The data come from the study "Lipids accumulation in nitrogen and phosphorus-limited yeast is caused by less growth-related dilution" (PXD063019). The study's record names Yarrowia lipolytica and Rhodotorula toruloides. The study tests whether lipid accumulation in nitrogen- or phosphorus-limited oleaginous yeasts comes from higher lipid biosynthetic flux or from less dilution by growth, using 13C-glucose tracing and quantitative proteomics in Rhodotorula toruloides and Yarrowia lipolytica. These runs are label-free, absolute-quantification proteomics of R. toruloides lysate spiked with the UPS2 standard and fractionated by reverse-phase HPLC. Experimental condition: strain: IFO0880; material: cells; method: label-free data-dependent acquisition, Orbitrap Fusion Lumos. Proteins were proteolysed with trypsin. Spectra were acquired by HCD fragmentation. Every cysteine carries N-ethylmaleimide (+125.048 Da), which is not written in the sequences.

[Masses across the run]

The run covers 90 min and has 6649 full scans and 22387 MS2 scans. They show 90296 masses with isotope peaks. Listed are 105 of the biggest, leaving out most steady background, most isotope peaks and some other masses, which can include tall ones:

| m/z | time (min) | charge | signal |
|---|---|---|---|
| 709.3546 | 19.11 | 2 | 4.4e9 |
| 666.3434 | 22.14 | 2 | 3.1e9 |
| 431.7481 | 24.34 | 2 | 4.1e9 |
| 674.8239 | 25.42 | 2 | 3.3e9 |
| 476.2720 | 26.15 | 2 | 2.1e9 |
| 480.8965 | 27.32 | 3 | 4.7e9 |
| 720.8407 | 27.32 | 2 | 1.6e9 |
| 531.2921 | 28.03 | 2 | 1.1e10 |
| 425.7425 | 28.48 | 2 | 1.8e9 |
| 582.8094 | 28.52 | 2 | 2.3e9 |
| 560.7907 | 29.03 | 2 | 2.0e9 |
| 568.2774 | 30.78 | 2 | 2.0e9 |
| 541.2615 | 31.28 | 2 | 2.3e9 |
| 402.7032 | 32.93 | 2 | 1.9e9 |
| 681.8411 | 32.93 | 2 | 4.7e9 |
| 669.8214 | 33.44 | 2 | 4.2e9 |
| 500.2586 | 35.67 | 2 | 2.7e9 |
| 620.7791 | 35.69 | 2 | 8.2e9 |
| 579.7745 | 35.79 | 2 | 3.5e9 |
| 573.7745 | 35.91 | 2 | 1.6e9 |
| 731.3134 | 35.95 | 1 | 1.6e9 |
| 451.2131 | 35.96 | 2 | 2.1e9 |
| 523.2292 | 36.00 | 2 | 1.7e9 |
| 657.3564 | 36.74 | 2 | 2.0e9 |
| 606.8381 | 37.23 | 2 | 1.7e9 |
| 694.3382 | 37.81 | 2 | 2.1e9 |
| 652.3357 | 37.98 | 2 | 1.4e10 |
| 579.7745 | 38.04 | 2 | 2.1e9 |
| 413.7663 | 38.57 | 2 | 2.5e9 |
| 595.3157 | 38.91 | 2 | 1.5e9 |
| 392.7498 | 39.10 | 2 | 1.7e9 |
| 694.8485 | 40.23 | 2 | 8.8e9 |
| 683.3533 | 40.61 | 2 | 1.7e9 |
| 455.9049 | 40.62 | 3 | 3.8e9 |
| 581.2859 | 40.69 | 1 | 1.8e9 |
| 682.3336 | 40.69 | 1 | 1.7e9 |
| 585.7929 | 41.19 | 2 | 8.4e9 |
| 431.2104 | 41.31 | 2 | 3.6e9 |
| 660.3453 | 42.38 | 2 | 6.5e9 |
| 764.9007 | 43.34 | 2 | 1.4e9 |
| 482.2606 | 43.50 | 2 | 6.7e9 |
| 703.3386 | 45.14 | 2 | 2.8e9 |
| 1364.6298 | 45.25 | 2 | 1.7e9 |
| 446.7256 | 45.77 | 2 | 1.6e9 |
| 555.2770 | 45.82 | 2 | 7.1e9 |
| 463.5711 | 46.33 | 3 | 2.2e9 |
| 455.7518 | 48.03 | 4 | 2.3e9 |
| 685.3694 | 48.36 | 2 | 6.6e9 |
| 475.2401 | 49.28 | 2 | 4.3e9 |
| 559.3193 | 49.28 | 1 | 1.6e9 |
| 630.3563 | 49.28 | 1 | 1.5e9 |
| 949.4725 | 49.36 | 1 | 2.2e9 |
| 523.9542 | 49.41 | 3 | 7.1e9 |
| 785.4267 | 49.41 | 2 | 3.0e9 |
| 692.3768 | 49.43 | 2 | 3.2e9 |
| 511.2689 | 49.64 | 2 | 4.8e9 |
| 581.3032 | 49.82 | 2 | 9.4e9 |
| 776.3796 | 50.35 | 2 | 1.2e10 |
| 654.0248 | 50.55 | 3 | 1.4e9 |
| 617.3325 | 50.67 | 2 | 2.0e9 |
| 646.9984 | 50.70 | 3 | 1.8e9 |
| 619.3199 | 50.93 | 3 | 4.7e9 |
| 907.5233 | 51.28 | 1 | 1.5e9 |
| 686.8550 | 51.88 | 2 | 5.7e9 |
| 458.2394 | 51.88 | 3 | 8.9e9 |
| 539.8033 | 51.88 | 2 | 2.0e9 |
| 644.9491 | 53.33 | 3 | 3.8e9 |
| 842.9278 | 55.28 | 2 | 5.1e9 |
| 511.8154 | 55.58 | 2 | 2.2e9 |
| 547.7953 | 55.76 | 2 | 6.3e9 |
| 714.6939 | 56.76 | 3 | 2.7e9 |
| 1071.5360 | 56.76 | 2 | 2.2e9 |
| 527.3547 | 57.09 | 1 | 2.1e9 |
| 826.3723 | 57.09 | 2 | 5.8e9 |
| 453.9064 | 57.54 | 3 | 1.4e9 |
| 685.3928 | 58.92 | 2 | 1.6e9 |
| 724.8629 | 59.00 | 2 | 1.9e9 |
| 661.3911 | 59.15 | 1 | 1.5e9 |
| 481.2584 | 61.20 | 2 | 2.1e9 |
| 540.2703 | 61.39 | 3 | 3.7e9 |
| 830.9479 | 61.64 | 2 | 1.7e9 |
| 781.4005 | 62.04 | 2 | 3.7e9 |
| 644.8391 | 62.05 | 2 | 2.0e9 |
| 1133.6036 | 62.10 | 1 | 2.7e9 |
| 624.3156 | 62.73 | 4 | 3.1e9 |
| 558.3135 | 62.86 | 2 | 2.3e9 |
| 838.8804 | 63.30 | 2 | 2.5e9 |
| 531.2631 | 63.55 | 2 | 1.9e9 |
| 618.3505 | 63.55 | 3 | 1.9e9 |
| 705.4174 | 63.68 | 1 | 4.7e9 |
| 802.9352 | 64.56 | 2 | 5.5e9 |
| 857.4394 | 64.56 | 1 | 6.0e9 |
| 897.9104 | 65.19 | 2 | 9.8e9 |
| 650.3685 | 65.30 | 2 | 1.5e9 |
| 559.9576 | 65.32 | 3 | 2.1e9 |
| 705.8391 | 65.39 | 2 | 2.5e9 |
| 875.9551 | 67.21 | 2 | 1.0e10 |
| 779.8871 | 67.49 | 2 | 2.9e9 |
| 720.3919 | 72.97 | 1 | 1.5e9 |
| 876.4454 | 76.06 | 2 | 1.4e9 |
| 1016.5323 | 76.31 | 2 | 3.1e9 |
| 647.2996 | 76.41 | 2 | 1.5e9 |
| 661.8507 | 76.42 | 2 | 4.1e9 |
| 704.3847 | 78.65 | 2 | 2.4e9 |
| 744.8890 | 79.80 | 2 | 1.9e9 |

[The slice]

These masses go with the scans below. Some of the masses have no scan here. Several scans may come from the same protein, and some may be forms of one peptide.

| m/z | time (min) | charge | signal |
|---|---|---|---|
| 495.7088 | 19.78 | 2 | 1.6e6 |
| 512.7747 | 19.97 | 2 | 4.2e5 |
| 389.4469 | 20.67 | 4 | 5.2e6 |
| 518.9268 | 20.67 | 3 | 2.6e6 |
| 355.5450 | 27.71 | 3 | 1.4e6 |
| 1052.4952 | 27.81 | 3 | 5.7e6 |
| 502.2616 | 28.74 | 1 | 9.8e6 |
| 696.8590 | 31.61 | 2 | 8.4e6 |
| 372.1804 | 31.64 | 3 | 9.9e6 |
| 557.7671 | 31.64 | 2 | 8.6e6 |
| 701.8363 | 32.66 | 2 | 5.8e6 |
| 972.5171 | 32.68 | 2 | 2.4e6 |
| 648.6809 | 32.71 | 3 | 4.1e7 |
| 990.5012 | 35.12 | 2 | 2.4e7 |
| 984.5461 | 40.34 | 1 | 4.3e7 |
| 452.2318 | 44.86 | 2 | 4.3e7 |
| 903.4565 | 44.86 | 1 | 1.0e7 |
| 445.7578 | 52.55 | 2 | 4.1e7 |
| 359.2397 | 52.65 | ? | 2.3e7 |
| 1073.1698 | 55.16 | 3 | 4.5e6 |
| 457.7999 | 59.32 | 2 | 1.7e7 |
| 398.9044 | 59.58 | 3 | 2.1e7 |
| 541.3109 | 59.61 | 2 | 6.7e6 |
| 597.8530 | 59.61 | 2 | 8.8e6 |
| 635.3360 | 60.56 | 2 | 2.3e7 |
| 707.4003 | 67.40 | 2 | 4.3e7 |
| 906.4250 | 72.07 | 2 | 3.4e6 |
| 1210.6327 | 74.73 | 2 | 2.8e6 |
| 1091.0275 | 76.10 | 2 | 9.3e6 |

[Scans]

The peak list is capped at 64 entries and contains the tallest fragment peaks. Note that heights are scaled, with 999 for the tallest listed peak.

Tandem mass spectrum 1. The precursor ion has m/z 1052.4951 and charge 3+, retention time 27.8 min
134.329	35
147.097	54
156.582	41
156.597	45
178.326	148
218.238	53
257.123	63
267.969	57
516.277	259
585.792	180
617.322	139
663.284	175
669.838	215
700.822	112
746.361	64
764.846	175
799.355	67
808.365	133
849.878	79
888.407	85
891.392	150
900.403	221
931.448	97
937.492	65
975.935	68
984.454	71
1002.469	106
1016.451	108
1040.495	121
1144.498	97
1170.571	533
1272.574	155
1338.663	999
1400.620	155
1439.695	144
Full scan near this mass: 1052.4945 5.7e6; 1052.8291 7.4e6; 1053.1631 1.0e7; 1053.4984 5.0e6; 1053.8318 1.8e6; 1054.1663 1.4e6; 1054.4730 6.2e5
Sequences that fit:
1) N(deam)GGAPHQPQQQQQQSTTPAPAANAETPASNK: fairly confident, 90%
Peak identities:
134.329	35	?
147.097	54	?
156.582	41	?
156.597	45	?
178.326	148	?
218.238	53	?
257.123	63	internal-QQ
267.969	57	?
516.277	259	y5
585.792	180	y12^2
617.322	139	y6
663.284	175	b7
669.838	215	y14^2
700.822	112	b13^2
746.361	64	y7
764.846	175	b14^2
799.355	67	b15-H2O^2
808.365	133	b15^2
849.878	79	b16-H2O^2
888.407	85	b9
891.392	150	?
900.403	221	b17-H2O^2
931.448	97	y9
937.492	65	?
975.935	68	?
984.454	71	b19-H2O^2
1002.469	106	y10
1016.451	108	b10
1040.495	121	?
1144.498	97	b11
1170.571	533	y12
1272.574	155	b12
1338.663	999	y14
1400.620	155	b13
1439.695	144	y15

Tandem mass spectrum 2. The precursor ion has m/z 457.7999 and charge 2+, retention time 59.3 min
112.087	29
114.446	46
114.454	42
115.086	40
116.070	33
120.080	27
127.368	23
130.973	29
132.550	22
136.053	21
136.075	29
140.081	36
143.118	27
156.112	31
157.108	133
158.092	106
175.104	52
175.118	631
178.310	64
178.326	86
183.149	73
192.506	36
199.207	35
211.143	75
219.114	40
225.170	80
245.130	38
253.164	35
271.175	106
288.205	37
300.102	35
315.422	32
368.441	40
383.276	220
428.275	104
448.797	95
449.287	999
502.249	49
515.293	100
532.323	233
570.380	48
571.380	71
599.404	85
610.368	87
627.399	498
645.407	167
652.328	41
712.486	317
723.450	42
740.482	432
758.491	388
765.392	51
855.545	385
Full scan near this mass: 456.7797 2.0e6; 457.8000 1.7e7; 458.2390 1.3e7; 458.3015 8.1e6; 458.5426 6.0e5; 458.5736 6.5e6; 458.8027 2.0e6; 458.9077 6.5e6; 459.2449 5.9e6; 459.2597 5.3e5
Sequences that fit:
1) RLLPFIR: fairly confident, 85%
Peak identities:
112.087	29	Imm-R-NH3
114.446	46	?
114.454	42	?
115.086	40	?
116.070	33	?
120.080	27	Imm-F
127.368	23	?
130.973	29	?
132.550	22	?
136.053	21	?
136.075	29	?
140.081	36	?
143.118	27	?
156.112	31	?
157.108	133	y1-H2O
158.092	106	y1-NH3
175.104	52	?
175.118	631	y1
178.310	64	?
178.326	86	?
183.149	73	internal-LP-CO
192.506	36	?
199.207	35	?
211.143	75	internal-LP
219.114	40	?
225.170	80	?
245.130	38	internal-PF
253.164	35	b2-NH3
271.175	106	y2-NH3
288.205	37	y2
300.102	35	?
315.422	32	?
368.441	40	?
383.276	220	b3
428.275	104	?
448.797	95	prec-H2O^2
449.287	999	prec-NH3^2
502.249	49	?
515.293	100	y4-NH3
532.323	233	y4
570.380	48	?
571.380	71	?
599.404	85	a5
610.368	87	b5-NH3
627.399	498	b5
645.407	167	y5
652.328	41	?
712.486	317	a6
723.450	42	b6-NH3
740.482	432	b6
758.491	388	y6
765.392	51	?
855.545	385	?

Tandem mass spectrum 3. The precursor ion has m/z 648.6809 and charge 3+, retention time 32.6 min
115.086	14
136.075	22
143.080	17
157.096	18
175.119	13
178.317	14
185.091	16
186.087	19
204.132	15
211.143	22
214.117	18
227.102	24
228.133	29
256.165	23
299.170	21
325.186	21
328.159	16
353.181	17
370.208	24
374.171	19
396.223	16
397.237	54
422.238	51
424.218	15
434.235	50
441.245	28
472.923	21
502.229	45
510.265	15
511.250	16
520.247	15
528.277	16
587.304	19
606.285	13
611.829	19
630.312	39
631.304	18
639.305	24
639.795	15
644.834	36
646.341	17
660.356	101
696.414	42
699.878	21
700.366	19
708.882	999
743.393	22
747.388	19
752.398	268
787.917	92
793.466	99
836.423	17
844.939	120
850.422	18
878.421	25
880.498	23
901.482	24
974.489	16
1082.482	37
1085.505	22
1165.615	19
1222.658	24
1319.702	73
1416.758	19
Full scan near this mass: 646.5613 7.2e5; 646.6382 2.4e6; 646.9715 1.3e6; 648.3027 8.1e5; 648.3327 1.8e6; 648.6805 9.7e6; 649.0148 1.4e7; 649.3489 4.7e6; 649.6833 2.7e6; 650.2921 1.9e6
Sequences that fit:
1) AALNASPPGPSTSPPAQRPK: confident, 99%
Peak identities:
115.086	14	a2
136.075	22	?
143.080	17	b2
157.096	18	internal-SP-CO
175.119	13	?
178.317	14	?
185.091	16	internal-SP
186.087	19	internal-NA
204.132	15	?
211.143	22	?
214.117	18	?
227.102	24	?
228.133	29	internal-LN
256.165	23	b3
299.170	21	internal-ALN
325.186	21	?
328.159	16	?
353.181	17	b4-NH3
370.208	24	b4
374.171	19	?
396.223	16	?
397.237	54	y7^2
422.238	51	?
424.218	15	b5-NH3
434.235	50	?
441.245	28	b5
472.923	21	?
502.229	45	?
510.265	15	b6-H2O
511.250	16	b6-NH3
520.247	15	?
528.277	16	b6
587.304	19	?
606.285	13	?
611.829	19	y12^2
630.312	39	?
631.304	18	?
639.305	24	?
639.795	15	?
644.834	36	?
646.341	17	?
660.356	101	y13^2
696.414	42	y6
699.878	21	y14-H2O^2
700.366	19	y14-NH3^2
708.882	999	y14^2
743.393	22	y15-H2O^2
747.388	19	?
752.398	268	y15^2
787.917	92	y16^2
793.466	99	y7
836.423	17	y17-NH3^2
844.939	120	y17^2
850.422	18	?
878.421	25	?
880.498	23	y8
901.482	24	y18^2
974.489	16	?
1082.482	37	?
1085.505	22	?
1165.615	19	?
1222.658	24	y12
1319.702	73	y13
1416.758	19	y14

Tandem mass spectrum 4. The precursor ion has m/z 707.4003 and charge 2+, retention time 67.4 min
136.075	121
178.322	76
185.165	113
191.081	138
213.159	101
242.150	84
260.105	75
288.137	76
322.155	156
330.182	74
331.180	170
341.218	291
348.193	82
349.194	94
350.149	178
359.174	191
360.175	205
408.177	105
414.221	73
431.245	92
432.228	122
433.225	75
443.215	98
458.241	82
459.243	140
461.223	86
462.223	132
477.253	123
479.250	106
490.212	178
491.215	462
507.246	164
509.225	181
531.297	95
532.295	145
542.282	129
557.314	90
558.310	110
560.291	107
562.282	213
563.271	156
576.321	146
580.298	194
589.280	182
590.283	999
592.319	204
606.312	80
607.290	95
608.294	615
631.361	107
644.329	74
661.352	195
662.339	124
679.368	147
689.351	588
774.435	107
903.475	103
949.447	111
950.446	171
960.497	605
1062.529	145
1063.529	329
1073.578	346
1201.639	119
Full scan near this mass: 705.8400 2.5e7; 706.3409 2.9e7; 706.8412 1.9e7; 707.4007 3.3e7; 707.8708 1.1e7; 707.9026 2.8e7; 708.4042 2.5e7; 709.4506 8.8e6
Sequences that fit:
1) VLQIGELVDTAQK: confident, 99%
Peak identities:
136.075	121	?
178.322	76	?
185.165	113	a2
191.081	138	?
213.159	101	b2
242.150	84	?
260.105	75	?
288.137	76	?
322.155	156	?
330.182	74	?
331.180	170	y6^2
341.218	291	b3
348.193	82	?
349.194	94	?
350.149	178	?
359.174	191	?
360.175	205	?
408.177	105	?
414.221	73	?
431.245	92	?
432.228	122	?
433.225	75	?
443.215	98	?
458.241	82	?
459.243	140	?
461.223	86	?
462.223	132	?
477.253	123	?
479.250	106	?
490.212	178	?
491.215	462	?
507.246	164	?
509.225	181	?
531.297	95	?
532.295	145	?
542.282	129	?
557.314	90	?
558.310	110	?
560.291	107	?
562.282	213	y5
563.271	156	?
576.321	146	?
580.298	194	?
589.280	182	?
590.283	999	?
592.319	204	y11-H2O^2
606.312	80	?
607.290	95	?
608.294	615	?
631.361	107	?
644.329	74	y6-NH3
661.352	195	y6
662.339	124	?
679.368	147	?
689.351	588	?
774.435	107	y7
903.475	103	y8
949.447	111	?
950.446	171	?
960.497	605	y9
1062.529	145	?
1063.529	329	?
1073.578	346	y10
1201.639	119	y11

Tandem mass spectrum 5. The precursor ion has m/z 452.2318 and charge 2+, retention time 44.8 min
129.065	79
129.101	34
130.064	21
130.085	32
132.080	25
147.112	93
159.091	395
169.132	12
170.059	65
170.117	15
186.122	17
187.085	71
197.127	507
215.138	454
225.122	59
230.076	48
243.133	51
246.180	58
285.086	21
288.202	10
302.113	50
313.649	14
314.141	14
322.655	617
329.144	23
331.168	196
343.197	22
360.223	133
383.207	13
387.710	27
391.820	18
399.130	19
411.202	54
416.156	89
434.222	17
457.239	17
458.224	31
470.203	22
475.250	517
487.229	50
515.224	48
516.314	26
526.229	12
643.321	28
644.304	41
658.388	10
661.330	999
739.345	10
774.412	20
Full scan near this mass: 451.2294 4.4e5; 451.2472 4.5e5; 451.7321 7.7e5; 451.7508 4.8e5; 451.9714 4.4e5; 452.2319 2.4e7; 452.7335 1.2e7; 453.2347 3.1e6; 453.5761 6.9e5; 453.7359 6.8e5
Sequences that fit:
1) EIWDNVK: confident, 99%
Peak identities:
129.065	79	?
129.101	34	y1-H2O
130.064	21	?
130.085	32	y1-NH3
132.080	25	?
147.112	93	y1
159.091	395	Imm-W
169.132	12	?
170.059	65	?
170.117	15	?
186.122	17	?
187.085	71	?
197.127	507	?
215.138	454	a2
225.122	59	b2-H2O
230.076	48	internal-DN
243.133	51	b2
246.180	58	y2
285.086	21	?
288.202	10	?
302.113	50	internal-WD
313.649	14	?
314.141	14	?
322.655	617	y5-NH3^2
329.144	23	internal-DNV
331.168	196	y5^2
343.197	22	y3-NH3
360.223	133	y3
383.207	13	?
387.710	27	y6^2
391.820	18	?
399.130	19	?
411.202	54	b3-H2O
416.156	89	internal-WDN
434.222	17	?
457.239	17	y4-H2O
458.224	31	y4-NH3
470.203	22	?
475.250	517	y4
487.229	50	?
515.224	48	internal-WDNV
516.314	26	?
526.229	12	b4-H2O
643.321	28	y5-H2O
644.304	41	y5-NH3
658.388	10	?
661.330	999	y5
739.345	10	b6-H2O
774.412	20	y6

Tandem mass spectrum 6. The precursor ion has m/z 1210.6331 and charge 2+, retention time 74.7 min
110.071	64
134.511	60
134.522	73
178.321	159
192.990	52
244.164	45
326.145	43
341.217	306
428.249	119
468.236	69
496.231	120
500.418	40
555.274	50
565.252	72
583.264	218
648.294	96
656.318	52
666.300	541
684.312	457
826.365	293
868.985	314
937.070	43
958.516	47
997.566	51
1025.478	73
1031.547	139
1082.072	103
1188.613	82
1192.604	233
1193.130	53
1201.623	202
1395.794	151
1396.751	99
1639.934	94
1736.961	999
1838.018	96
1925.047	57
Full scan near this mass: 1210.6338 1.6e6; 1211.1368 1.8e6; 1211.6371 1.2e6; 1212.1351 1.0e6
Sequences that fit: unidentified

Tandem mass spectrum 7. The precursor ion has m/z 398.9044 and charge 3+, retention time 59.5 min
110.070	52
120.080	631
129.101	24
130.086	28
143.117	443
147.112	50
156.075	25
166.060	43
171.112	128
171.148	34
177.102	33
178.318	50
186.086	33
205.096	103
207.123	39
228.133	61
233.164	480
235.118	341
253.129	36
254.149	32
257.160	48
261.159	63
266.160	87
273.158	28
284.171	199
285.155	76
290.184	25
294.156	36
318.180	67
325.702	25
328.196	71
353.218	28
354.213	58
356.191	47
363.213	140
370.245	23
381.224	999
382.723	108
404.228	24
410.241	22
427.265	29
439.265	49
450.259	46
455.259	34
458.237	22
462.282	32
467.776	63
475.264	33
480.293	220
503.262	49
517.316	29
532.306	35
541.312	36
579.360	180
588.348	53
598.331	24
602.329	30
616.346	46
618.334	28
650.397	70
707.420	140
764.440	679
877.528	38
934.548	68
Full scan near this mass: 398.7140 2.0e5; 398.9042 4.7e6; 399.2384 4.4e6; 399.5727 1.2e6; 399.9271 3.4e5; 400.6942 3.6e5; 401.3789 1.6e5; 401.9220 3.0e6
Sequences that fit:
1) LFGLGGAVVPHK: confident, 99%
Peak identities:
110.070	52	Imm-H
120.080	631	Imm-F
129.101	24	y1-H2O
130.086	28	y1-NH3
143.117	443	internal-GL-CO
147.112	50	y1
156.075	25	?
166.060	43	?
171.112	128	internal-GL
171.148	34	?
177.102	33	internal-FG-CO
178.318	50	?
186.086	33	internal-GGA
205.096	103	internal-FG
207.123	39	internal-PH-CO
228.133	61	internal-GLG
233.164	480	a2
235.118	341	internal-PH
253.129	36	?
254.149	32	?
257.160	48	?
261.159	63	b2
266.160	87	y2-H2O
273.158	28	?
284.171	199	y2
285.155	76	internal-GLGG
290.184	25	y5^2
294.156	36	?
318.180	67	b3
325.702	25	y6^2
328.196	71	?
353.218	28	?
354.213	58	y7^2
356.191	47	?
363.213	140	y3-H2O
370.245	23	?
381.224	999	y3
382.723	108	y8^2
404.228	24	?
410.241	22	?
427.265	29	?
439.265	49	y9^2
450.259	46	?
455.259	34	?
458.237	22	?
462.282	32	y4-H2O
467.776	63	y10^2
475.264	33	?
480.293	220	y4
503.262	49	?
517.316	29	?
532.306	35	?
541.312	36	y11^2
579.360	180	y5
588.348	53	a7
598.331	24	b7-H2O
602.329	30	?
616.346	46	b7
618.334	28	?
650.397	70	y6
707.420	140	y7
764.440	679	y8
877.528	38	y9
934.548	68	y10

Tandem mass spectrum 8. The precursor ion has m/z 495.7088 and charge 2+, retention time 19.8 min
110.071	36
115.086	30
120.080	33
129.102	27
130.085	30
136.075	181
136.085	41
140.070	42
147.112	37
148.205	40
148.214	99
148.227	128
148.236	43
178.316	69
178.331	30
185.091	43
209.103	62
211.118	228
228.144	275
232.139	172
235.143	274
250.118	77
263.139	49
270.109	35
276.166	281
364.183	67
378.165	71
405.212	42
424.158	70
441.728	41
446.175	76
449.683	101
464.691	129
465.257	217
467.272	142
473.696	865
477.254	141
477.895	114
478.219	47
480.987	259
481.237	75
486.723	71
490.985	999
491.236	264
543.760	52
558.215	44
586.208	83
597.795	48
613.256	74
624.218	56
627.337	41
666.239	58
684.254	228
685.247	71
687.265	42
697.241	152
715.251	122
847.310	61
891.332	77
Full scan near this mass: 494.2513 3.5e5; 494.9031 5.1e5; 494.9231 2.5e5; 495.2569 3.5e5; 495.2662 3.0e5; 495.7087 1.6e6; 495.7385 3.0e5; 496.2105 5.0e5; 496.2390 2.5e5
Sequences that fit: unassigned

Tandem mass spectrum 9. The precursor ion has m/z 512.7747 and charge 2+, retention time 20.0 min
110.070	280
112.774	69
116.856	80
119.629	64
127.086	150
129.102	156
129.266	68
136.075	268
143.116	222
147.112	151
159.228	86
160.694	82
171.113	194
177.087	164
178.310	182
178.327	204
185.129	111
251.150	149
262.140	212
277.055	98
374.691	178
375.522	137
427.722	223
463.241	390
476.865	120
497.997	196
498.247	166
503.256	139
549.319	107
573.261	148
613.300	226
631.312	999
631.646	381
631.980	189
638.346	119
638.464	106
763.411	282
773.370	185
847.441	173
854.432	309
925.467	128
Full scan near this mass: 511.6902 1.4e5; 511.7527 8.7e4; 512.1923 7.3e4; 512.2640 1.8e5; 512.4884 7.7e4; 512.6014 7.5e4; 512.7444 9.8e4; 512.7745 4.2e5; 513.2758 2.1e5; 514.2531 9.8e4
Sequences that fit:
1) VAIQHVDDK: confident, 99%
Peak identities:
110.070	280	Imm-H
112.774	69	?
116.856	80	?
119.629	64	?
127.086	150	?
129.102	156	y1-H2O
129.266	68	?
136.075	268	?
143.116	222	a2
147.112	151	y1
159.228	86	?
160.694	82	?
171.113	194	b2
177.087	164	?
178.310	182	?
178.327	204	?
185.129	111	?
251.150	149	?
262.140	212	y2
277.055	98	?
374.691	178	?
375.522	137	?
427.722	223	y7^2
463.241	390	y8^2
476.865	120	?
497.997	196	?
498.247	166	?
503.256	139	?
549.319	107	b5
573.261	148	?
613.300	226	y5
631.312	999	?
631.646	381	?
631.980	189	?
638.346	119	?
638.464	106	?
763.411	282	b7
773.370	185	?
847.441	173	?
854.432	309	y7
925.467	128	y8

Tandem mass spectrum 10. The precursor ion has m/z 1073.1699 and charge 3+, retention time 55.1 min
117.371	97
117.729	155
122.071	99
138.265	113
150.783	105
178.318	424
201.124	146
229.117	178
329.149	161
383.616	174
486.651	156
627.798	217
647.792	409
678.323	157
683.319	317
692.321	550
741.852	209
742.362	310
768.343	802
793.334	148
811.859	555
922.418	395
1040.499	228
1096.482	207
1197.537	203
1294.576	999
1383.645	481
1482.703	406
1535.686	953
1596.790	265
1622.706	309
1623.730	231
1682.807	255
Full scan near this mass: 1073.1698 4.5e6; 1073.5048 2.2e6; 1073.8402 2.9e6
Sequences that fit:
1) GETVTHLSSGADVEVISPGSPTSSPSYEDSPK: fairly confident, 90%
Peak identities:
117.371	97	?
117.729	155	?
122.071	99	?
138.265	113	?
150.783	105	?
178.318	424	?
201.124	146	internal-TV
229.117	178	internal-VE
329.149	161	?
383.616	174	?
486.651	156	?
627.798	217	b13^2
647.792	409	y12^2
678.323	157	?
683.319	317	b14-H2O^2
692.321	550	b14^2
741.852	209	b15^2
742.362	310	?
768.343	802	y15^2
793.334	148	?
811.859	555	y16^2
922.418	395	y8
1040.499	228	b11
1096.482	207	y10
1197.537	203	y11
1294.576	999	y12
1383.645	481	b14
1482.703	406	b15
1535.686	953	y15
1596.790	265	?
1622.706	309	y16
1623.730	231	?
1682.807	255	b17

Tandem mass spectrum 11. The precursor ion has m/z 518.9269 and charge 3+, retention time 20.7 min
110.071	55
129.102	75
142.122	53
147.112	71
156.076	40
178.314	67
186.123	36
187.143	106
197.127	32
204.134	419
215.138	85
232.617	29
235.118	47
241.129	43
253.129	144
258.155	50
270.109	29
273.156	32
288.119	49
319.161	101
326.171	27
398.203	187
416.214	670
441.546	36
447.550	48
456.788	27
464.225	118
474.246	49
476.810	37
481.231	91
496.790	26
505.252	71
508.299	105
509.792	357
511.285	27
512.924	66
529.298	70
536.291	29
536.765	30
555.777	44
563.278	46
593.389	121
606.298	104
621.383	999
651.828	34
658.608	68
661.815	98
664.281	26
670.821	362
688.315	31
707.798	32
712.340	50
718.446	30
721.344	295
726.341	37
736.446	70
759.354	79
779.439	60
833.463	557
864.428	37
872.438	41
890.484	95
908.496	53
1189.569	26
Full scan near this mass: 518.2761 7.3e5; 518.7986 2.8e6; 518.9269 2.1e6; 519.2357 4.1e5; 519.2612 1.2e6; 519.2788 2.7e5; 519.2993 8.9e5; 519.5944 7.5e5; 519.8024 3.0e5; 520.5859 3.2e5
Sequences that fit:
1) LTETTHIASHPNPH: confident, 99%
Peak identities:
110.071	55	Imm-H
129.102	75	?
142.122	53	?
147.112	71	?
156.076	40	y1
178.314	67	?
186.123	36	?
187.143	106	a2
197.127	32	b2-H2O
204.134	419	?
215.138	85	b2
232.617	29	y4^2
235.118	47	y2-H2O
241.129	43	?
253.129	144	y2
258.155	50	?
270.109	29	?
273.156	32	?
288.119	49	?
319.161	101	?
326.171	27	b3-H2O
398.203	187	?
416.214	670	?
441.546	36	?
447.550	48	y12^3
456.788	27	?
464.225	118	y4
474.246	49	?
476.810	37	?
481.231	91	y13^3
496.790	26	?
505.252	71	y9^2
508.299	105	?
509.792	357	?
511.285	27	?
512.924	66	prec-H2O^3
529.298	70	?
536.291	29	?
536.765	30	?
555.777	44	y10^2
563.278	46	?
593.389	121	?
606.298	104	y11^2
621.383	999	?
651.828	34	b12^2
658.608	68	?
661.815	98	y12-H2O^2
664.281	26	?
670.821	362	y12^2
688.315	31	y6
707.798	32	?
712.340	50	y13-H2O^2
718.446	30	?
721.344	295	y13^2
726.341	37	?
736.446	70	?
759.354	79	y7
779.439	60	?
833.463	557	?
864.428	37	?
872.438	41	y8
890.484	95	?
908.496	53	?
1189.569	26	?

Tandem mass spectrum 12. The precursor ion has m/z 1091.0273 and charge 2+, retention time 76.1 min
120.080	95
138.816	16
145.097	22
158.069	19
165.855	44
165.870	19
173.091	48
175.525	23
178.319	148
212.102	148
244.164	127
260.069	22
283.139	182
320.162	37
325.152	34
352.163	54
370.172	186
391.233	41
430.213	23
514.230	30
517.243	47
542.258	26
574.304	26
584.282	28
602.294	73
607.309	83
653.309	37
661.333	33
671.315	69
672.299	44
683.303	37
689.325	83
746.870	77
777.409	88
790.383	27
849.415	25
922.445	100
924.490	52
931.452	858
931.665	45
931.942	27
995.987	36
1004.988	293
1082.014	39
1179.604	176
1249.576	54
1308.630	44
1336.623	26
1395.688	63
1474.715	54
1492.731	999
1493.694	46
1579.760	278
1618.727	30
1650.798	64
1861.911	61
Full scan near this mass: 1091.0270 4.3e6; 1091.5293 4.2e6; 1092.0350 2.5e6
Sequences that fit:
1) TAFPNASPSESPAFGLSEFPK: confident, 99%
Peak identities:
120.080	95	Imm-F
138.816	16	?
145.097	22	a2
158.069	19	?
165.855	44	?
165.870	19	?
173.091	48	b2
175.525	23	?
178.319	148	?
212.102	148	internal-PN
244.164	127	y2
260.069	22	?
283.139	182	internal-PNA
320.162	37	b3
325.152	34	?
352.163	54	?
370.172	186	internal-PNAS
391.233	41	y3
430.213	23	?
514.230	30	b5-NH3
517.243	47	?
542.258	26	?
574.304	26	?
584.282	28	b6-H2O
602.294	73	b6
607.309	83	y5
653.309	37	?
661.333	33	a7
671.315	69	b7-H2O
672.299	44	b7-NH3
683.303	37	?
689.325	83	b7
746.870	77	y14^2
777.409	88	y7
790.383	27	y15^2
849.415	25	?
922.445	100	y18-H2O^2
924.490	52	y8
931.452	858	y18^2
931.665	45	?
931.942	27	?
995.987	36	y19-H2O^2
1004.988	293	y19^2
1082.014	39	prec-H2O^2
1179.604	176	y11
1249.576	54	?
1308.630	44	y12
1336.623	26	?
1395.688	63	y13
1474.715	54	y14-H2O
1492.731	999	y14
1493.694	46	?
1579.760	278	y15
1618.727	30	?
1650.798	64	y16
1861.911	61	y18

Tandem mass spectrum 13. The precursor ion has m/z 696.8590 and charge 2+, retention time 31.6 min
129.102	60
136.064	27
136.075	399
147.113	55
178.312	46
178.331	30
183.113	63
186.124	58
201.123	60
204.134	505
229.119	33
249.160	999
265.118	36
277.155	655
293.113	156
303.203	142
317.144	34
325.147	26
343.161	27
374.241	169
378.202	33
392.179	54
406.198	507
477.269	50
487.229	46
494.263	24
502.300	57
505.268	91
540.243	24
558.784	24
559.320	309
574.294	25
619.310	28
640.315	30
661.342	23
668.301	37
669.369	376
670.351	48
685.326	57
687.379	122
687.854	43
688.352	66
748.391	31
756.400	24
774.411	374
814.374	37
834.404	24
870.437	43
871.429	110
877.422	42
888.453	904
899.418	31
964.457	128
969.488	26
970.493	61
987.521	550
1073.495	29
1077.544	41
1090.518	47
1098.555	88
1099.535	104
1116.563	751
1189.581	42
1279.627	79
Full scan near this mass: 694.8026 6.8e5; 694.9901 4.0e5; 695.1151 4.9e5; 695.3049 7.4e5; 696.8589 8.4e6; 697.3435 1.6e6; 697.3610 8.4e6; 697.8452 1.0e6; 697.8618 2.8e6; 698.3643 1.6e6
Sequences that fit:
1) LYEVNSQGQAVGK: confident, 99%
Peak identities:
129.102	60	y1-H2O
136.064	27	?
136.075	399	Imm-Y
147.113	55	y1
178.312	46	?
178.331	30	?
183.113	63	?
186.124	58	y2-H2O
201.123	60	internal-EV-CO
204.134	505	y2
229.119	33	internal-EV
249.160	999	a2
265.118	36	internal-YE-CO
277.155	655	b2
293.113	156	internal-YE
303.203	142	y3
317.144	34	?
325.147	26	?
343.161	27	internal-EVN
374.241	169	y4
378.202	33	a3
392.179	54	internal-YEV
406.198	507	b3
477.269	50	a4
487.229	46	?
494.263	24	y10^2
502.300	57	y5
505.268	91	b4
540.243	24	?
558.784	24	y11^2
559.320	309	y6
574.294	25	?
619.310	28	b5
640.315	30	y12^2
661.342	23	?
668.301	37	?
669.369	376	?
670.351	48	y7-NH3
685.326	57	?
687.379	122	y7
687.854	43	prec-H2O^2
688.352	66	prec-NH3^2
748.391	31	?
756.400	24	y8-H2O
774.411	374	y8
814.374	37	?
834.404	24	b7
870.437	43	y9-H2O
871.429	110	y9-NH3
877.422	42	?
888.453	904	y9
899.418	31	?
964.457	128	?
969.488	26	?
970.493	61	y10-NH3
987.521	550	y10
1073.495	29	b10-NH3
1077.544	41	?
1090.518	47	b10
1098.555	88	y11-H2O
1099.535	104	y11-NH3
1116.563	751	y11
1189.581	42	b11
1279.627	79	y12
Probably co-isolated: STGALSESDGQLTK, 2+, precursor 697.34. Ions: b4 317.144, y8 877.422, y9 964.457, y10 1077.544

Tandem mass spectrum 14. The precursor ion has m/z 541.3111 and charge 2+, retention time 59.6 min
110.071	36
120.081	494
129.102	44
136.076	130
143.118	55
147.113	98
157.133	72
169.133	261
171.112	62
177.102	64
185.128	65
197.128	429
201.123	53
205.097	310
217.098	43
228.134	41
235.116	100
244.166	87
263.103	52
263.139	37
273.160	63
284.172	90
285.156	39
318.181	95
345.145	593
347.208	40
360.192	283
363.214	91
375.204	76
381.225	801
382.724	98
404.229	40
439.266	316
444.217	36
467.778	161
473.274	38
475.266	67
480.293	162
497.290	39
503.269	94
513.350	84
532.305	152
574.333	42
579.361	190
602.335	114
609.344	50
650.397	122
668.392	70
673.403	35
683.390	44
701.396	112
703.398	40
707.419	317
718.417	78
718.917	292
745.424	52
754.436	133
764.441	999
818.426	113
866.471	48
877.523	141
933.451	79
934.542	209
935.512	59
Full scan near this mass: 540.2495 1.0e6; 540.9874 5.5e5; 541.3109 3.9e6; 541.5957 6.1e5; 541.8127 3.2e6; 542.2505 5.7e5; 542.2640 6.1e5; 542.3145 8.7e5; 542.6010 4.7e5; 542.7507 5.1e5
Relative to scan 7, the neutral mass is about 113.08 Da lighter. The two peak together, so the shorter may have broken off the longer in the ion source. Recurring here: that scan's y6, y7, y8, y8^2, y9, y9^2, y10 and y10^2. Shifted by that mass: scan 7's b3 to 205.097 (b2 here).
Sequences that fit:
1) FGLGGAVVPHK: confident, 99%
Peak identities:
110.071	36	Imm-H
120.081	494	Imm-F
129.102	44	y1-H2O
136.076	130	?
143.118	55	internal-GL-CO
147.113	98	y1
157.133	72	?
169.133	261	internal-VP-CO
171.112	62	internal-GL
177.102	64	a2
185.128	65	?
197.128	429	internal-VP
201.123	53	?
205.097	310	b2
217.098	43	?
228.134	41	internal-GLG
235.116	100	?
244.166	87	?
263.103	52	?
263.139	37	?
273.160	63	?
284.172	90	y2
285.156	39	internal-GLGG
318.181	95	b3
345.145	593	?
347.208	40	a4
360.192	283	?
363.214	91	y3-H2O
375.204	76	b4
381.225	801	y3
382.724	98	y8^2
404.229	40	?
439.266	316	y9^2
444.217	36	?
467.778	161	y10^2
473.274	38	?
475.266	67	?
480.293	162	y4
497.290	39	?
503.269	94	?
513.350	84	?
532.305	152	prec-H2O^2
574.333	42	a7
579.361	190	y5
602.335	114	b7
609.344	50	?
650.397	122	y6
668.392	70	?
673.403	35	a8
683.390	44	b8-H2O
701.396	112	b8
703.398	40	?
707.419	317	y7
718.417	78	?
718.917	292	?
745.424	52	?
754.436	133	?
764.441	999	y8
818.426	113	?
866.471	48	?
877.523	141	y9
933.451	79	?
934.542	209	y10
935.512	59	b10

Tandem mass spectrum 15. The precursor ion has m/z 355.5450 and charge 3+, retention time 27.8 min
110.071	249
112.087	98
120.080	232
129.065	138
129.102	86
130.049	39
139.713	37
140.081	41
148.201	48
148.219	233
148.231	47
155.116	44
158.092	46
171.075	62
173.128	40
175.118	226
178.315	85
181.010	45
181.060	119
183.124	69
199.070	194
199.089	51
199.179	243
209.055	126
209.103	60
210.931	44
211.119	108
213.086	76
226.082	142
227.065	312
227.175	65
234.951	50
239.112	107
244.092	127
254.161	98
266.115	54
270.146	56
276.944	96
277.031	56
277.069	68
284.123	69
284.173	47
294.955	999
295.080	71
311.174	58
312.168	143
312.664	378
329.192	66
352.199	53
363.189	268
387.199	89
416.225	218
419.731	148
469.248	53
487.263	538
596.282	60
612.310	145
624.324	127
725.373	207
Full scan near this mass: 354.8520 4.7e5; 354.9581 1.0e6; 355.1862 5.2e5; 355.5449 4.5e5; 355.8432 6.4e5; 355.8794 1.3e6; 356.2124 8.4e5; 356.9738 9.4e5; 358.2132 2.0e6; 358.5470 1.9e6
Sequences that fit:
1) ILITHASPGR: confident, 99%
Peak identities:
110.071	249	Imm-H
112.087	98	Imm-R-NH3
120.080	232	?
129.065	138	?
129.102	86	?
130.049	39	?
139.713	37	?
140.081	41	?
148.201	48	?
148.219	233	?
148.231	47	?
155.116	44	?
158.092	46	y1-NH3
171.075	62	?
173.128	40	?
175.118	226	y1
178.315	85	?
181.010	45	?
181.060	119	?
183.124	69	?
199.070	194	?
199.089	51	?
199.179	243	a2
209.055	126	?
209.103	60	?
210.931	44	?
211.119	108	?
213.086	76	?
226.082	142	?
227.065	312	?
227.175	65	b2
234.951	50	?
239.112	107	?
244.092	127	?
254.161	98	?
266.115	54	?
270.146	56	?
276.944	96	?
277.031	56	?
277.069	68	?
284.123	69	?
284.173	47	?
294.955	999	?
295.080	71	?
311.174	58	?
312.168	143	y3-NH3
312.664	378	y6^2
329.192	66	y3
352.199	53	internal-ITH
363.189	268	y7^2
387.199	89	?
416.225	218	y4
419.731	148	y8^2
469.248	53	y5-H2O
487.263	538	y5
596.282	60	?
612.310	145	?
624.324	127	y6
725.373	207	y7

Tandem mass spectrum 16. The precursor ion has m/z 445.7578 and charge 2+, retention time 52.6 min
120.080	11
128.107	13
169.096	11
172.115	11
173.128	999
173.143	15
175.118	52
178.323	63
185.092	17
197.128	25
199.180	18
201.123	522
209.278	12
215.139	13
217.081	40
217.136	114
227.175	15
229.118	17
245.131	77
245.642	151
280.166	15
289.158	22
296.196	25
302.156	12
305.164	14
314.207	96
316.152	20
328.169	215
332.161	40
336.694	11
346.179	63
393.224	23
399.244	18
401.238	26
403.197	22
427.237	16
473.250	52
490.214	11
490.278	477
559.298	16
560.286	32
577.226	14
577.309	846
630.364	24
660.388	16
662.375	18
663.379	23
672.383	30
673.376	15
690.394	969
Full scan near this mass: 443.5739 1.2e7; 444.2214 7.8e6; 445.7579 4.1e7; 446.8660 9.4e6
Sequences that fit:
1) SLISPAFR: confident, 99%
Peak identities:
120.080	11	Imm-F
128.107	13	?
169.096	11	internal-PA
172.115	11	?
173.128	999	a2
173.143	15	?
175.118	52	y1
178.323	63	?
185.092	17	internal-SP
197.128	25	?
199.180	18	internal-LI-CO
201.123	522	b2
209.278	12	?
215.139	13	?
217.081	40	?
217.136	114	?
227.175	15	internal-LI
229.118	17	?
245.131	77	?
245.642	151	y4^2
280.166	15	?
289.158	22	y5^2
296.196	25	b3-H2O
302.156	12	?
305.164	14	y2-NH3
314.207	96	b3
316.152	20	?
328.169	215	?
332.161	40	?
336.694	11	y6-H2O^2
346.179	63	?
393.224	23	y3
399.244	18	?
401.238	26	b4
403.197	22	internal-SPAF
427.237	16	?
473.250	52	y4-NH3
490.214	11	?
490.278	477	y4
559.298	16	y5-H2O
560.286	32	y5-NH3
577.226	14	?
577.309	846	y5
630.364	24	?
660.388	16	?
662.375	18	?
663.379	23	?
672.383	30	y6-H2O
673.376	15	?
690.394	969	y6

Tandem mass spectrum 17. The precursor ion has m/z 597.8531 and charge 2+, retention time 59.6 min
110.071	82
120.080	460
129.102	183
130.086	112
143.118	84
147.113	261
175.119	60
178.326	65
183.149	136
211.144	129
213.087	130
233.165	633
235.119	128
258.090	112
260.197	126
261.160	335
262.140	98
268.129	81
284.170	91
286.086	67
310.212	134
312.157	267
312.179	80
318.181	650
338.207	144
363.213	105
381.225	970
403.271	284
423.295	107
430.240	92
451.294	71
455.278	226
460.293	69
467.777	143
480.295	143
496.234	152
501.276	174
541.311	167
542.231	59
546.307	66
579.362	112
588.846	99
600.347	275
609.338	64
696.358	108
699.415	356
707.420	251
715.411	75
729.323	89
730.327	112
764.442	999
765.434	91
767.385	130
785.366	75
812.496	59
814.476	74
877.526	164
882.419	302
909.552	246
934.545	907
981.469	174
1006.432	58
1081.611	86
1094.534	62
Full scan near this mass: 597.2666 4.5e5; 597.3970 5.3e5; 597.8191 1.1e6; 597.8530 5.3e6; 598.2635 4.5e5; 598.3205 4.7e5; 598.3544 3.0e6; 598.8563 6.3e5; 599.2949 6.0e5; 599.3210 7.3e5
Same neutral mass as scan 7, in a different charge state and at about the same time. Recurring here: scan 7's y4, y5, y7, y8, y9, y10, y10^2 and y11^2.
Sequences that fit:
1) LFGLGGAVVPHK: confident, 99%
Peak identities:
110.071	82	Imm-H
120.080	460	Imm-F
129.102	183	y1-H2O
130.086	112	y1-NH3
143.118	84	?
147.113	261	y1
175.119	60	?
178.326	65	?
183.149	136	?
211.144	129	?
213.087	130	?
233.165	633	a2
235.119	128	internal-PH
258.090	112	?
260.197	126	?
261.160	335	b2
262.140	98	?
268.129	81	?
284.170	91	y2
286.086	67	?
310.212	134	?
312.157	267	?
312.179	80	?
318.181	650	b3
338.207	144	?
363.213	105	y3-H2O
381.225	970	y3
403.271	284	?
423.295	107	?
430.240	92	?
451.294	71	?
455.278	226	?
460.293	69	?
467.777	143	y10^2
480.295	143	y4
496.234	152	?
501.276	174	?
541.311	167	y11^2
542.231	59	?
546.307	66	?
579.362	112	y5
588.846	99	prec-H2O^2
600.347	275	?
609.338	64	?
696.358	108	?
699.415	356	?
707.420	251	y7
715.411	75	b8
729.323	89	?
730.327	112	?
764.442	999	y8
765.434	91	?
767.385	130	?
785.366	75	?
812.496	59	?
814.476	74	b9
877.526	164	y9
882.419	302	?
909.552	246	?
934.545	907	y10
981.469	174	?
1006.432	58	?
1081.611	86	y11
1094.534	62	?

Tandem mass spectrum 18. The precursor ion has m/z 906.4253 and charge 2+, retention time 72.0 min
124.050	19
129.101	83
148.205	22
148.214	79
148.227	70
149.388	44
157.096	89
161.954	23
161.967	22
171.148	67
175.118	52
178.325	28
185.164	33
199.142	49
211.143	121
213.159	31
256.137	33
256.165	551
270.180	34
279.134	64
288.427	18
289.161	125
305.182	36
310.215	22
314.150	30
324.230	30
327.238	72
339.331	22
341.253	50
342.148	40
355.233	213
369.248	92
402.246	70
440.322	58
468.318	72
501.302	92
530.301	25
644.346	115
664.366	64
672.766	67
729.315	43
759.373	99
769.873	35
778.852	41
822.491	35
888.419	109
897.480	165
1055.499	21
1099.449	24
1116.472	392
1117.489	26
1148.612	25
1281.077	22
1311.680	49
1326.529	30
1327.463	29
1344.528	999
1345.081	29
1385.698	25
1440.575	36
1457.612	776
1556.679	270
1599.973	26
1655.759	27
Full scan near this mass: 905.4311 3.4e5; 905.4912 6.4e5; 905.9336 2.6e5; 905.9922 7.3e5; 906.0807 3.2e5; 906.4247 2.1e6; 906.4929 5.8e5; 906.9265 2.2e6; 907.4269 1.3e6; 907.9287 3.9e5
Sequences that fit:
1) GVVVLCCEDNQINR: confident, 99%
Peak identities:
124.050	19	?
129.101	83	a2
148.205	22	?
148.214	79	?
148.227	70	?
149.388	44	?
157.096	89	b2
161.954	23	?
161.967	22	?
171.148	67	internal-VV-CO
175.118	52	y1
178.325	28	?
185.164	33	internal-VL-CO
199.142	49	internal-VV
211.143	121	?
213.159	31	internal-VL
256.137	33	?
256.165	551	b3
270.180	34	?
279.134	64	?
288.427	18	?
289.161	125	y2
305.182	36	?
310.215	22	?
314.150	30	internal-LC-CO
324.230	30	?
327.238	72	a4
339.331	22	?
341.253	50	?
342.148	40	internal-LC
355.233	213	b4
369.248	92	?
402.246	70	y3
440.322	58	a5
468.318	72	b5
501.302	92	?
530.301	25	y4
644.346	115	y5
664.366	64	?
672.766	67	y9^2
729.315	43	y10^2
759.373	99	y6
769.873	35	?
778.852	41	y11^2
822.491	35	?
888.419	109	y7
897.480	165	?
1055.499	21	?
1099.449	24	y8-NH3
1116.472	392	y8
1117.489	26	?
1148.612	25	?
1281.077	22	?
1311.680	49	?
1326.529	30	y9-H2O
1327.463	29	?
1344.528	999	y9
1345.081	29	?
1385.698	25	?
1440.575	36	y10-NH3
1457.612	776	y10
1556.679	270	y11
1599.973	26	?
1655.759	27	y12

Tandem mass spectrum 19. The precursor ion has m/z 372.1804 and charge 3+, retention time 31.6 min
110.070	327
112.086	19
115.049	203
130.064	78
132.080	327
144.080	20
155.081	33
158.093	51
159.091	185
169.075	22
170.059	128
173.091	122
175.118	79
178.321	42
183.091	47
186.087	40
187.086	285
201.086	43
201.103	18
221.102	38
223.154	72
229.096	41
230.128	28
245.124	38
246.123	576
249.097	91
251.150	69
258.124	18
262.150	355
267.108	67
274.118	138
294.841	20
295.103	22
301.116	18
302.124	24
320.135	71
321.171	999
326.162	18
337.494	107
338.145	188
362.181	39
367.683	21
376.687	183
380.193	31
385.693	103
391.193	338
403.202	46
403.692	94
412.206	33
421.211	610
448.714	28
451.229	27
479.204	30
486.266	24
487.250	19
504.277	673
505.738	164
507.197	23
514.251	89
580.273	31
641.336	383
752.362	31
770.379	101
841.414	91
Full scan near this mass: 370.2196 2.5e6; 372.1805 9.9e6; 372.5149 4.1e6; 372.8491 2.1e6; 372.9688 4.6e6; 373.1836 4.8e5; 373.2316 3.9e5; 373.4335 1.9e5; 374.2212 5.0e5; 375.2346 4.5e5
Sequences that fit:
1) SWAEHLESR: confident, 99%
Peak identities:
110.070	327	Imm-H
112.086	19	Imm-R-NH3
115.049	203	?
130.064	78	?
132.080	327	?
144.080	20	?
155.081	33	?
158.093	51	y1-NH3
159.091	185	Imm-W
169.075	22	?
170.059	128	?
173.091	122	internal-AE-CO
175.118	79	y1
178.321	42	?
183.091	47	?
186.087	40	?
187.086	285	?
201.086	43	internal-AE
201.103	18	?
221.102	38	?
223.154	72	internal-HL-CO
229.096	41	?
230.128	28	internal-WA-CO
245.124	38	y2-NH3
246.123	576	a2
249.097	91	internal-EH-H2O
251.150	69	internal-HL
258.124	18	internal-WA
262.150	355	y2
267.108	67	internal-EH
274.118	138	b2
294.841	20	?
295.103	22	?
301.116	18	?
302.124	24	?
320.135	71	internal-AEH-H2O
321.171	999	y5^2
326.162	18	?
337.494	107	?
338.145	188	internal-AEH
362.181	39	internal-EHL-H2O
367.683	21	?
376.687	183	y6-H2O^2
380.193	31	internal-EHL
385.693	103	y6^2
391.193	338	y3
403.202	46	?
403.692	94	?
412.206	33	y7-H2O^2
421.211	610	y7^2
448.714	28	?
451.229	27	internal-AEHL
479.204	30	?
486.266	24	y4-H2O
487.250	19	y4-NH3
504.277	673	y4
505.738	164	y8-NH3^2
507.197	23	?
514.251	89	y8^2
580.273	31	?
641.336	383	y5
752.362	31	y6-H2O
770.379	101	y6
841.414	91	y7

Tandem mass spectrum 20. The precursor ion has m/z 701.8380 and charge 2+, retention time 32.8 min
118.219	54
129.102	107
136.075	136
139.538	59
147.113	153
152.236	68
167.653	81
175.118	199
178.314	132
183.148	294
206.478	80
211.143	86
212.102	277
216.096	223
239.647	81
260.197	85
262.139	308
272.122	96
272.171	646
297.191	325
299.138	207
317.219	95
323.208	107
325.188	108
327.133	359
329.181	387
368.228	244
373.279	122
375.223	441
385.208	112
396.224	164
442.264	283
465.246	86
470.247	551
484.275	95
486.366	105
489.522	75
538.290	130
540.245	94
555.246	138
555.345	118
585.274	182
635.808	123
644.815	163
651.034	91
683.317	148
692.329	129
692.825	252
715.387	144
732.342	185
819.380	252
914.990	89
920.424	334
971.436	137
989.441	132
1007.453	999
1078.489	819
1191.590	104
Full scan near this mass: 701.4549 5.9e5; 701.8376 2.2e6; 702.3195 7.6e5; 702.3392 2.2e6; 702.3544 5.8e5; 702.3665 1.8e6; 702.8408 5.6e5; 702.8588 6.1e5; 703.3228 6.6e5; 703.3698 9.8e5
Sequences that fit:
1) GGPIASTSFN(deam)HTGR: confident, 99%
Peak identities:
118.219	54	?
129.102	107	?
136.075	136	?
139.538	59	?
147.113	153	?
152.236	68	?
167.653	81	?
175.118	199	y1
178.314	132	?
183.148	294	internal-PI-CO
206.478	80	?
211.143	86	internal-PI
212.102	277	b3
216.096	223	?
239.647	81	?
260.197	85	?
262.139	308	?
272.122	96	?
272.171	646	?
297.191	325	a4
299.138	207	?
317.219	95	?
323.208	107	?
325.188	108	b4
327.133	359	?
329.181	387	?
368.228	244	a5
373.279	122	?
375.223	441	?
385.208	112	?
396.224	164	b5
442.264	283	?
465.246	86	b6-H2O
470.247	551	y4
484.275	95	?
486.366	105	?
489.522	75	?
538.290	130	?
540.245	94	?
555.246	138	?
555.345	118	?
585.274	182	y5
635.808	123	y12-H2O^2
644.815	163	y12^2
651.034	91	?
683.317	148	?
692.329	129	?
692.825	252	prec-H2O^2
715.387	144	?
732.342	185	y6
819.380	252	y7
914.990	89	?
920.424	334	y8
971.436	137	?
989.441	132	y9-H2O
1007.453	999	y9
1078.489	819	y10
1191.590	104	y11

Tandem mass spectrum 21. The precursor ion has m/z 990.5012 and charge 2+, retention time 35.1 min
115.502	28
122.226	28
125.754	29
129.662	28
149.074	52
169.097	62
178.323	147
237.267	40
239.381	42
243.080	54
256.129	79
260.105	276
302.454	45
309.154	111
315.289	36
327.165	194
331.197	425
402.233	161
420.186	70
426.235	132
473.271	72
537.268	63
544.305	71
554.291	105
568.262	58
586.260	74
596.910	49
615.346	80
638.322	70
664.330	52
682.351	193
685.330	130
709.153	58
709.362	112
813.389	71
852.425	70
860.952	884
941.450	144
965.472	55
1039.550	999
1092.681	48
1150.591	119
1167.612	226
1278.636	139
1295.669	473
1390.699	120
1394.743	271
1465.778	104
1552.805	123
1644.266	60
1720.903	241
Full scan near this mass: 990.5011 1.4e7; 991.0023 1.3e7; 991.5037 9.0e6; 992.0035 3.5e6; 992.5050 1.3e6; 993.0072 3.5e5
Sequences that fit:
1) MQPASAVQQPAQQAAAAPSK: confident, 99%
Peak identities:
115.502	28	?
122.226	28	?
125.754	29	?
129.662	28	?
149.074	52	?
169.097	62	internal-PA
178.323	147	?
237.267	40	?
239.381	42	?
243.080	54	b2-NH3
256.129	79	internal-PAS
260.105	276	b2
302.454	45	?
309.154	111	?
315.289	36	?
327.165	194	internal-PASA
331.197	425	y3
402.233	161	y4
420.186	70	?
426.235	132	internal-PASAV
473.271	72	y5
537.268	63	?
544.305	71	y6
554.291	105	internal-PASAVQ
568.262	58	b6-H2O
586.260	74	b6
596.910	49	?
615.346	80	y7
638.322	70	?
664.330	52	?
682.351	193	?
685.330	130	b7
709.153	58	?
709.362	112	?
813.389	71	b8
852.425	70	?
860.952	884	y18^2
941.450	144	b9
965.472	55	?
1039.550	999	y11
1092.681	48	?
1150.591	119	y12-NH3
1167.612	226	y12
1278.636	139	y13-NH3
1295.669	473	y13
1390.699	120	?
1394.743	271	y14
1465.778	104	y15
1552.805	123	y16
1644.266	60	?
1720.903	241	y18

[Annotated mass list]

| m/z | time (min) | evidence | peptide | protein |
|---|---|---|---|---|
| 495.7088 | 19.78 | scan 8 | unknown | - |
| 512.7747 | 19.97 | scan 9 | VAIQHVDDK | PolyA+ RNA export (A0A2T0AI38) |
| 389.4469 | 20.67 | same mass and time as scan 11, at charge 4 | LTETTHIASHPNPH | GTP cyclohydrolase II (A0A0K3C9F8) |
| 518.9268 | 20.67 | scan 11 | LTETTHIASHPNPH | GTP cyclohydrolase II (A0A0K3C9F8) |
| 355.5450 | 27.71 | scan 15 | ILITHASPGR | BY PROTMAP: gi|647403498|emb|CDR49612.1| RHTO0S28e01662g1_1 [Rhodosporidium toruloides] (A0A0K3CD26) |
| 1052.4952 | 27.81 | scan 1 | N(deam)GGAPHQPQQQQQQSTTPAPAANAETPASNK | BY PROTMAP: gi|647403498|emb|CDR49612.1| RHTO0S28e01662g1_1 [Rhodosporidium toruloides] (A0A0K3CD26) |
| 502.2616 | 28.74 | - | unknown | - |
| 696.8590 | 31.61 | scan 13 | LYEVNSQGQAVGK | PolyA+ RNA export (A0A2T0AI38) |
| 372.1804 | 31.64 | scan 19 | SWAEHLESR | histidine kinase (A0A0K3C6R1) |
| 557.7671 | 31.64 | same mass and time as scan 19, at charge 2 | SWAEHLESR | histidine kinase (A0A0K3C6R1) |
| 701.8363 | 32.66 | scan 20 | GGPIASTSFN(deam)HTGR | PolyA+ RNA export (A0A2T0AI38) |
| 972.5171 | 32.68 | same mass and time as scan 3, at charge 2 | AALNASPPGPSTSPPAQRPK | GTP cyclohydrolase II (A0A0K3C9F8) |
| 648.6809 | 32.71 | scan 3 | AALNASPPGPSTSPPAQRPK | GTP cyclohydrolase II (A0A0K3C9F8) |
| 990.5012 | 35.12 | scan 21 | MQPASAVQQPAQQAAAAPSK | BY PROTMAP: gi|647403498|emb|CDR49612.1| RHTO0S28e01662g1_1 [Rhodosporidium toruloides] (A0A0K3CD26) |
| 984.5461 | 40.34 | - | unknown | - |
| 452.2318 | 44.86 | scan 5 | EIWDNVK | BY PROTMAP: gi|647403498|emb|CDR49612.1| RHTO0S28e01662g1_1 [Rhodosporidium toruloides] (A0A0K3CD26) |
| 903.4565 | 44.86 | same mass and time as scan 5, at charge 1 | EIWDNVK | BY PROTMAP: gi|647403498|emb|CDR49612.1| RHTO0S28e01662g1_1 [Rhodosporidium toruloides] (A0A0K3CD26) |
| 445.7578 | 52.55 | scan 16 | SLISPAFR | BY PROTMAP: gi|647403498|emb|CDR49612.1| RHTO0S28e01662g1_1 [Rhodosporidium toruloides] (A0A0K3CD26) |
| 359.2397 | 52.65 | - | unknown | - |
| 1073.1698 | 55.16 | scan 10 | GETVTHLSSGADVEVISPGSPTSSPSYEDSPK | histidine kinase (A0A0K3C6R1) |
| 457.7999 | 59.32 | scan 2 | RLLPFIR | GTP cyclohydrolase II (A0A0K3C9F8) |
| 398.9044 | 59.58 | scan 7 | LFGLGGAVVPHK | BY PROTMAP: gi|647403498|emb|CDR49612.1| RHTO0S28e01662g1_1 [Rhodosporidium toruloides] (A0A0K3CD26) |
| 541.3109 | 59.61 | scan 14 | FGLGGAVVPHK | BY PROTMAP: gi|647403498|emb|CDR49612.1| RHTO0S28e01662g1_1 [Rhodosporidium toruloides] (A0A0K3CD26) |
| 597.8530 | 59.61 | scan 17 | LFGLGGAVVPHK | BY PROTMAP: gi|647403498|emb|CDR49612.1| RHTO0S28e01662g1_1 [Rhodosporidium toruloides] (A0A0K3CD26) |
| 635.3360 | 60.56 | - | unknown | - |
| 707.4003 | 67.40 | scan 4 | VLQIGELVDTAQK | BY PROTMAP: gi|647403498|emb|CDR49612.1| RHTO0S28e01662g1_1 [Rhodosporidium toruloides] (A0A0K3CD26) |
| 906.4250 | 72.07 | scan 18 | GVVVLCCEDNQINR | histidine kinase (A0A0K3C6R1) |
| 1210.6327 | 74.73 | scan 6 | unknown | - |
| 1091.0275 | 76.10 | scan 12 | TAFPNASPSESPAFGLSEFPK | BY PROTMAP: gi|647403498|emb|CDR49612.1| RHTO0S28e01662g1_1 [Rhodosporidium toruloides] (A0A0K3CD26) |

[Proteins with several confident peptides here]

- Scans 1, 4, 5, 7, 12, 14, 15, 16, 17 and 21: 9 peptides of BY PROTMAP: gi|647403498|emb|CDR49612.1| RHTO0S28e01662g1_1 [Rhodosporidium toruloides] (FGENESH: predicted gene_5.199, A0A0K3CD26). These scans cover residues 1-20, 116-123, 146-166, 259-270, 292-304, 313-322, 376-382 and 629-659 of its 757 residues.
- Scans 2, 3 and 11: 3 peptides of GTP cyclohydrolase II (FGENESH: predicted gene_2.563, A0A0K3C9F8). These scans cover residues 99-118, 334-340 and 367-380 of its 720 residues.
- Scans 9, 13 and 20: 3 peptides of PolyA+ RNA export (AAT19DRAFT_8720, A0A2T0AI38). These scans cover residues 108-120, 276-284 and 349-362 of its 403 residues.
- Scans 10, 18 and 19: 3 peptides of histidine kinase (FGENESH: predicted gene_1.16, A0A0K3C6R1). These scans cover residues 558-566, 972-985 and 1126-1157 of its 1197 residues.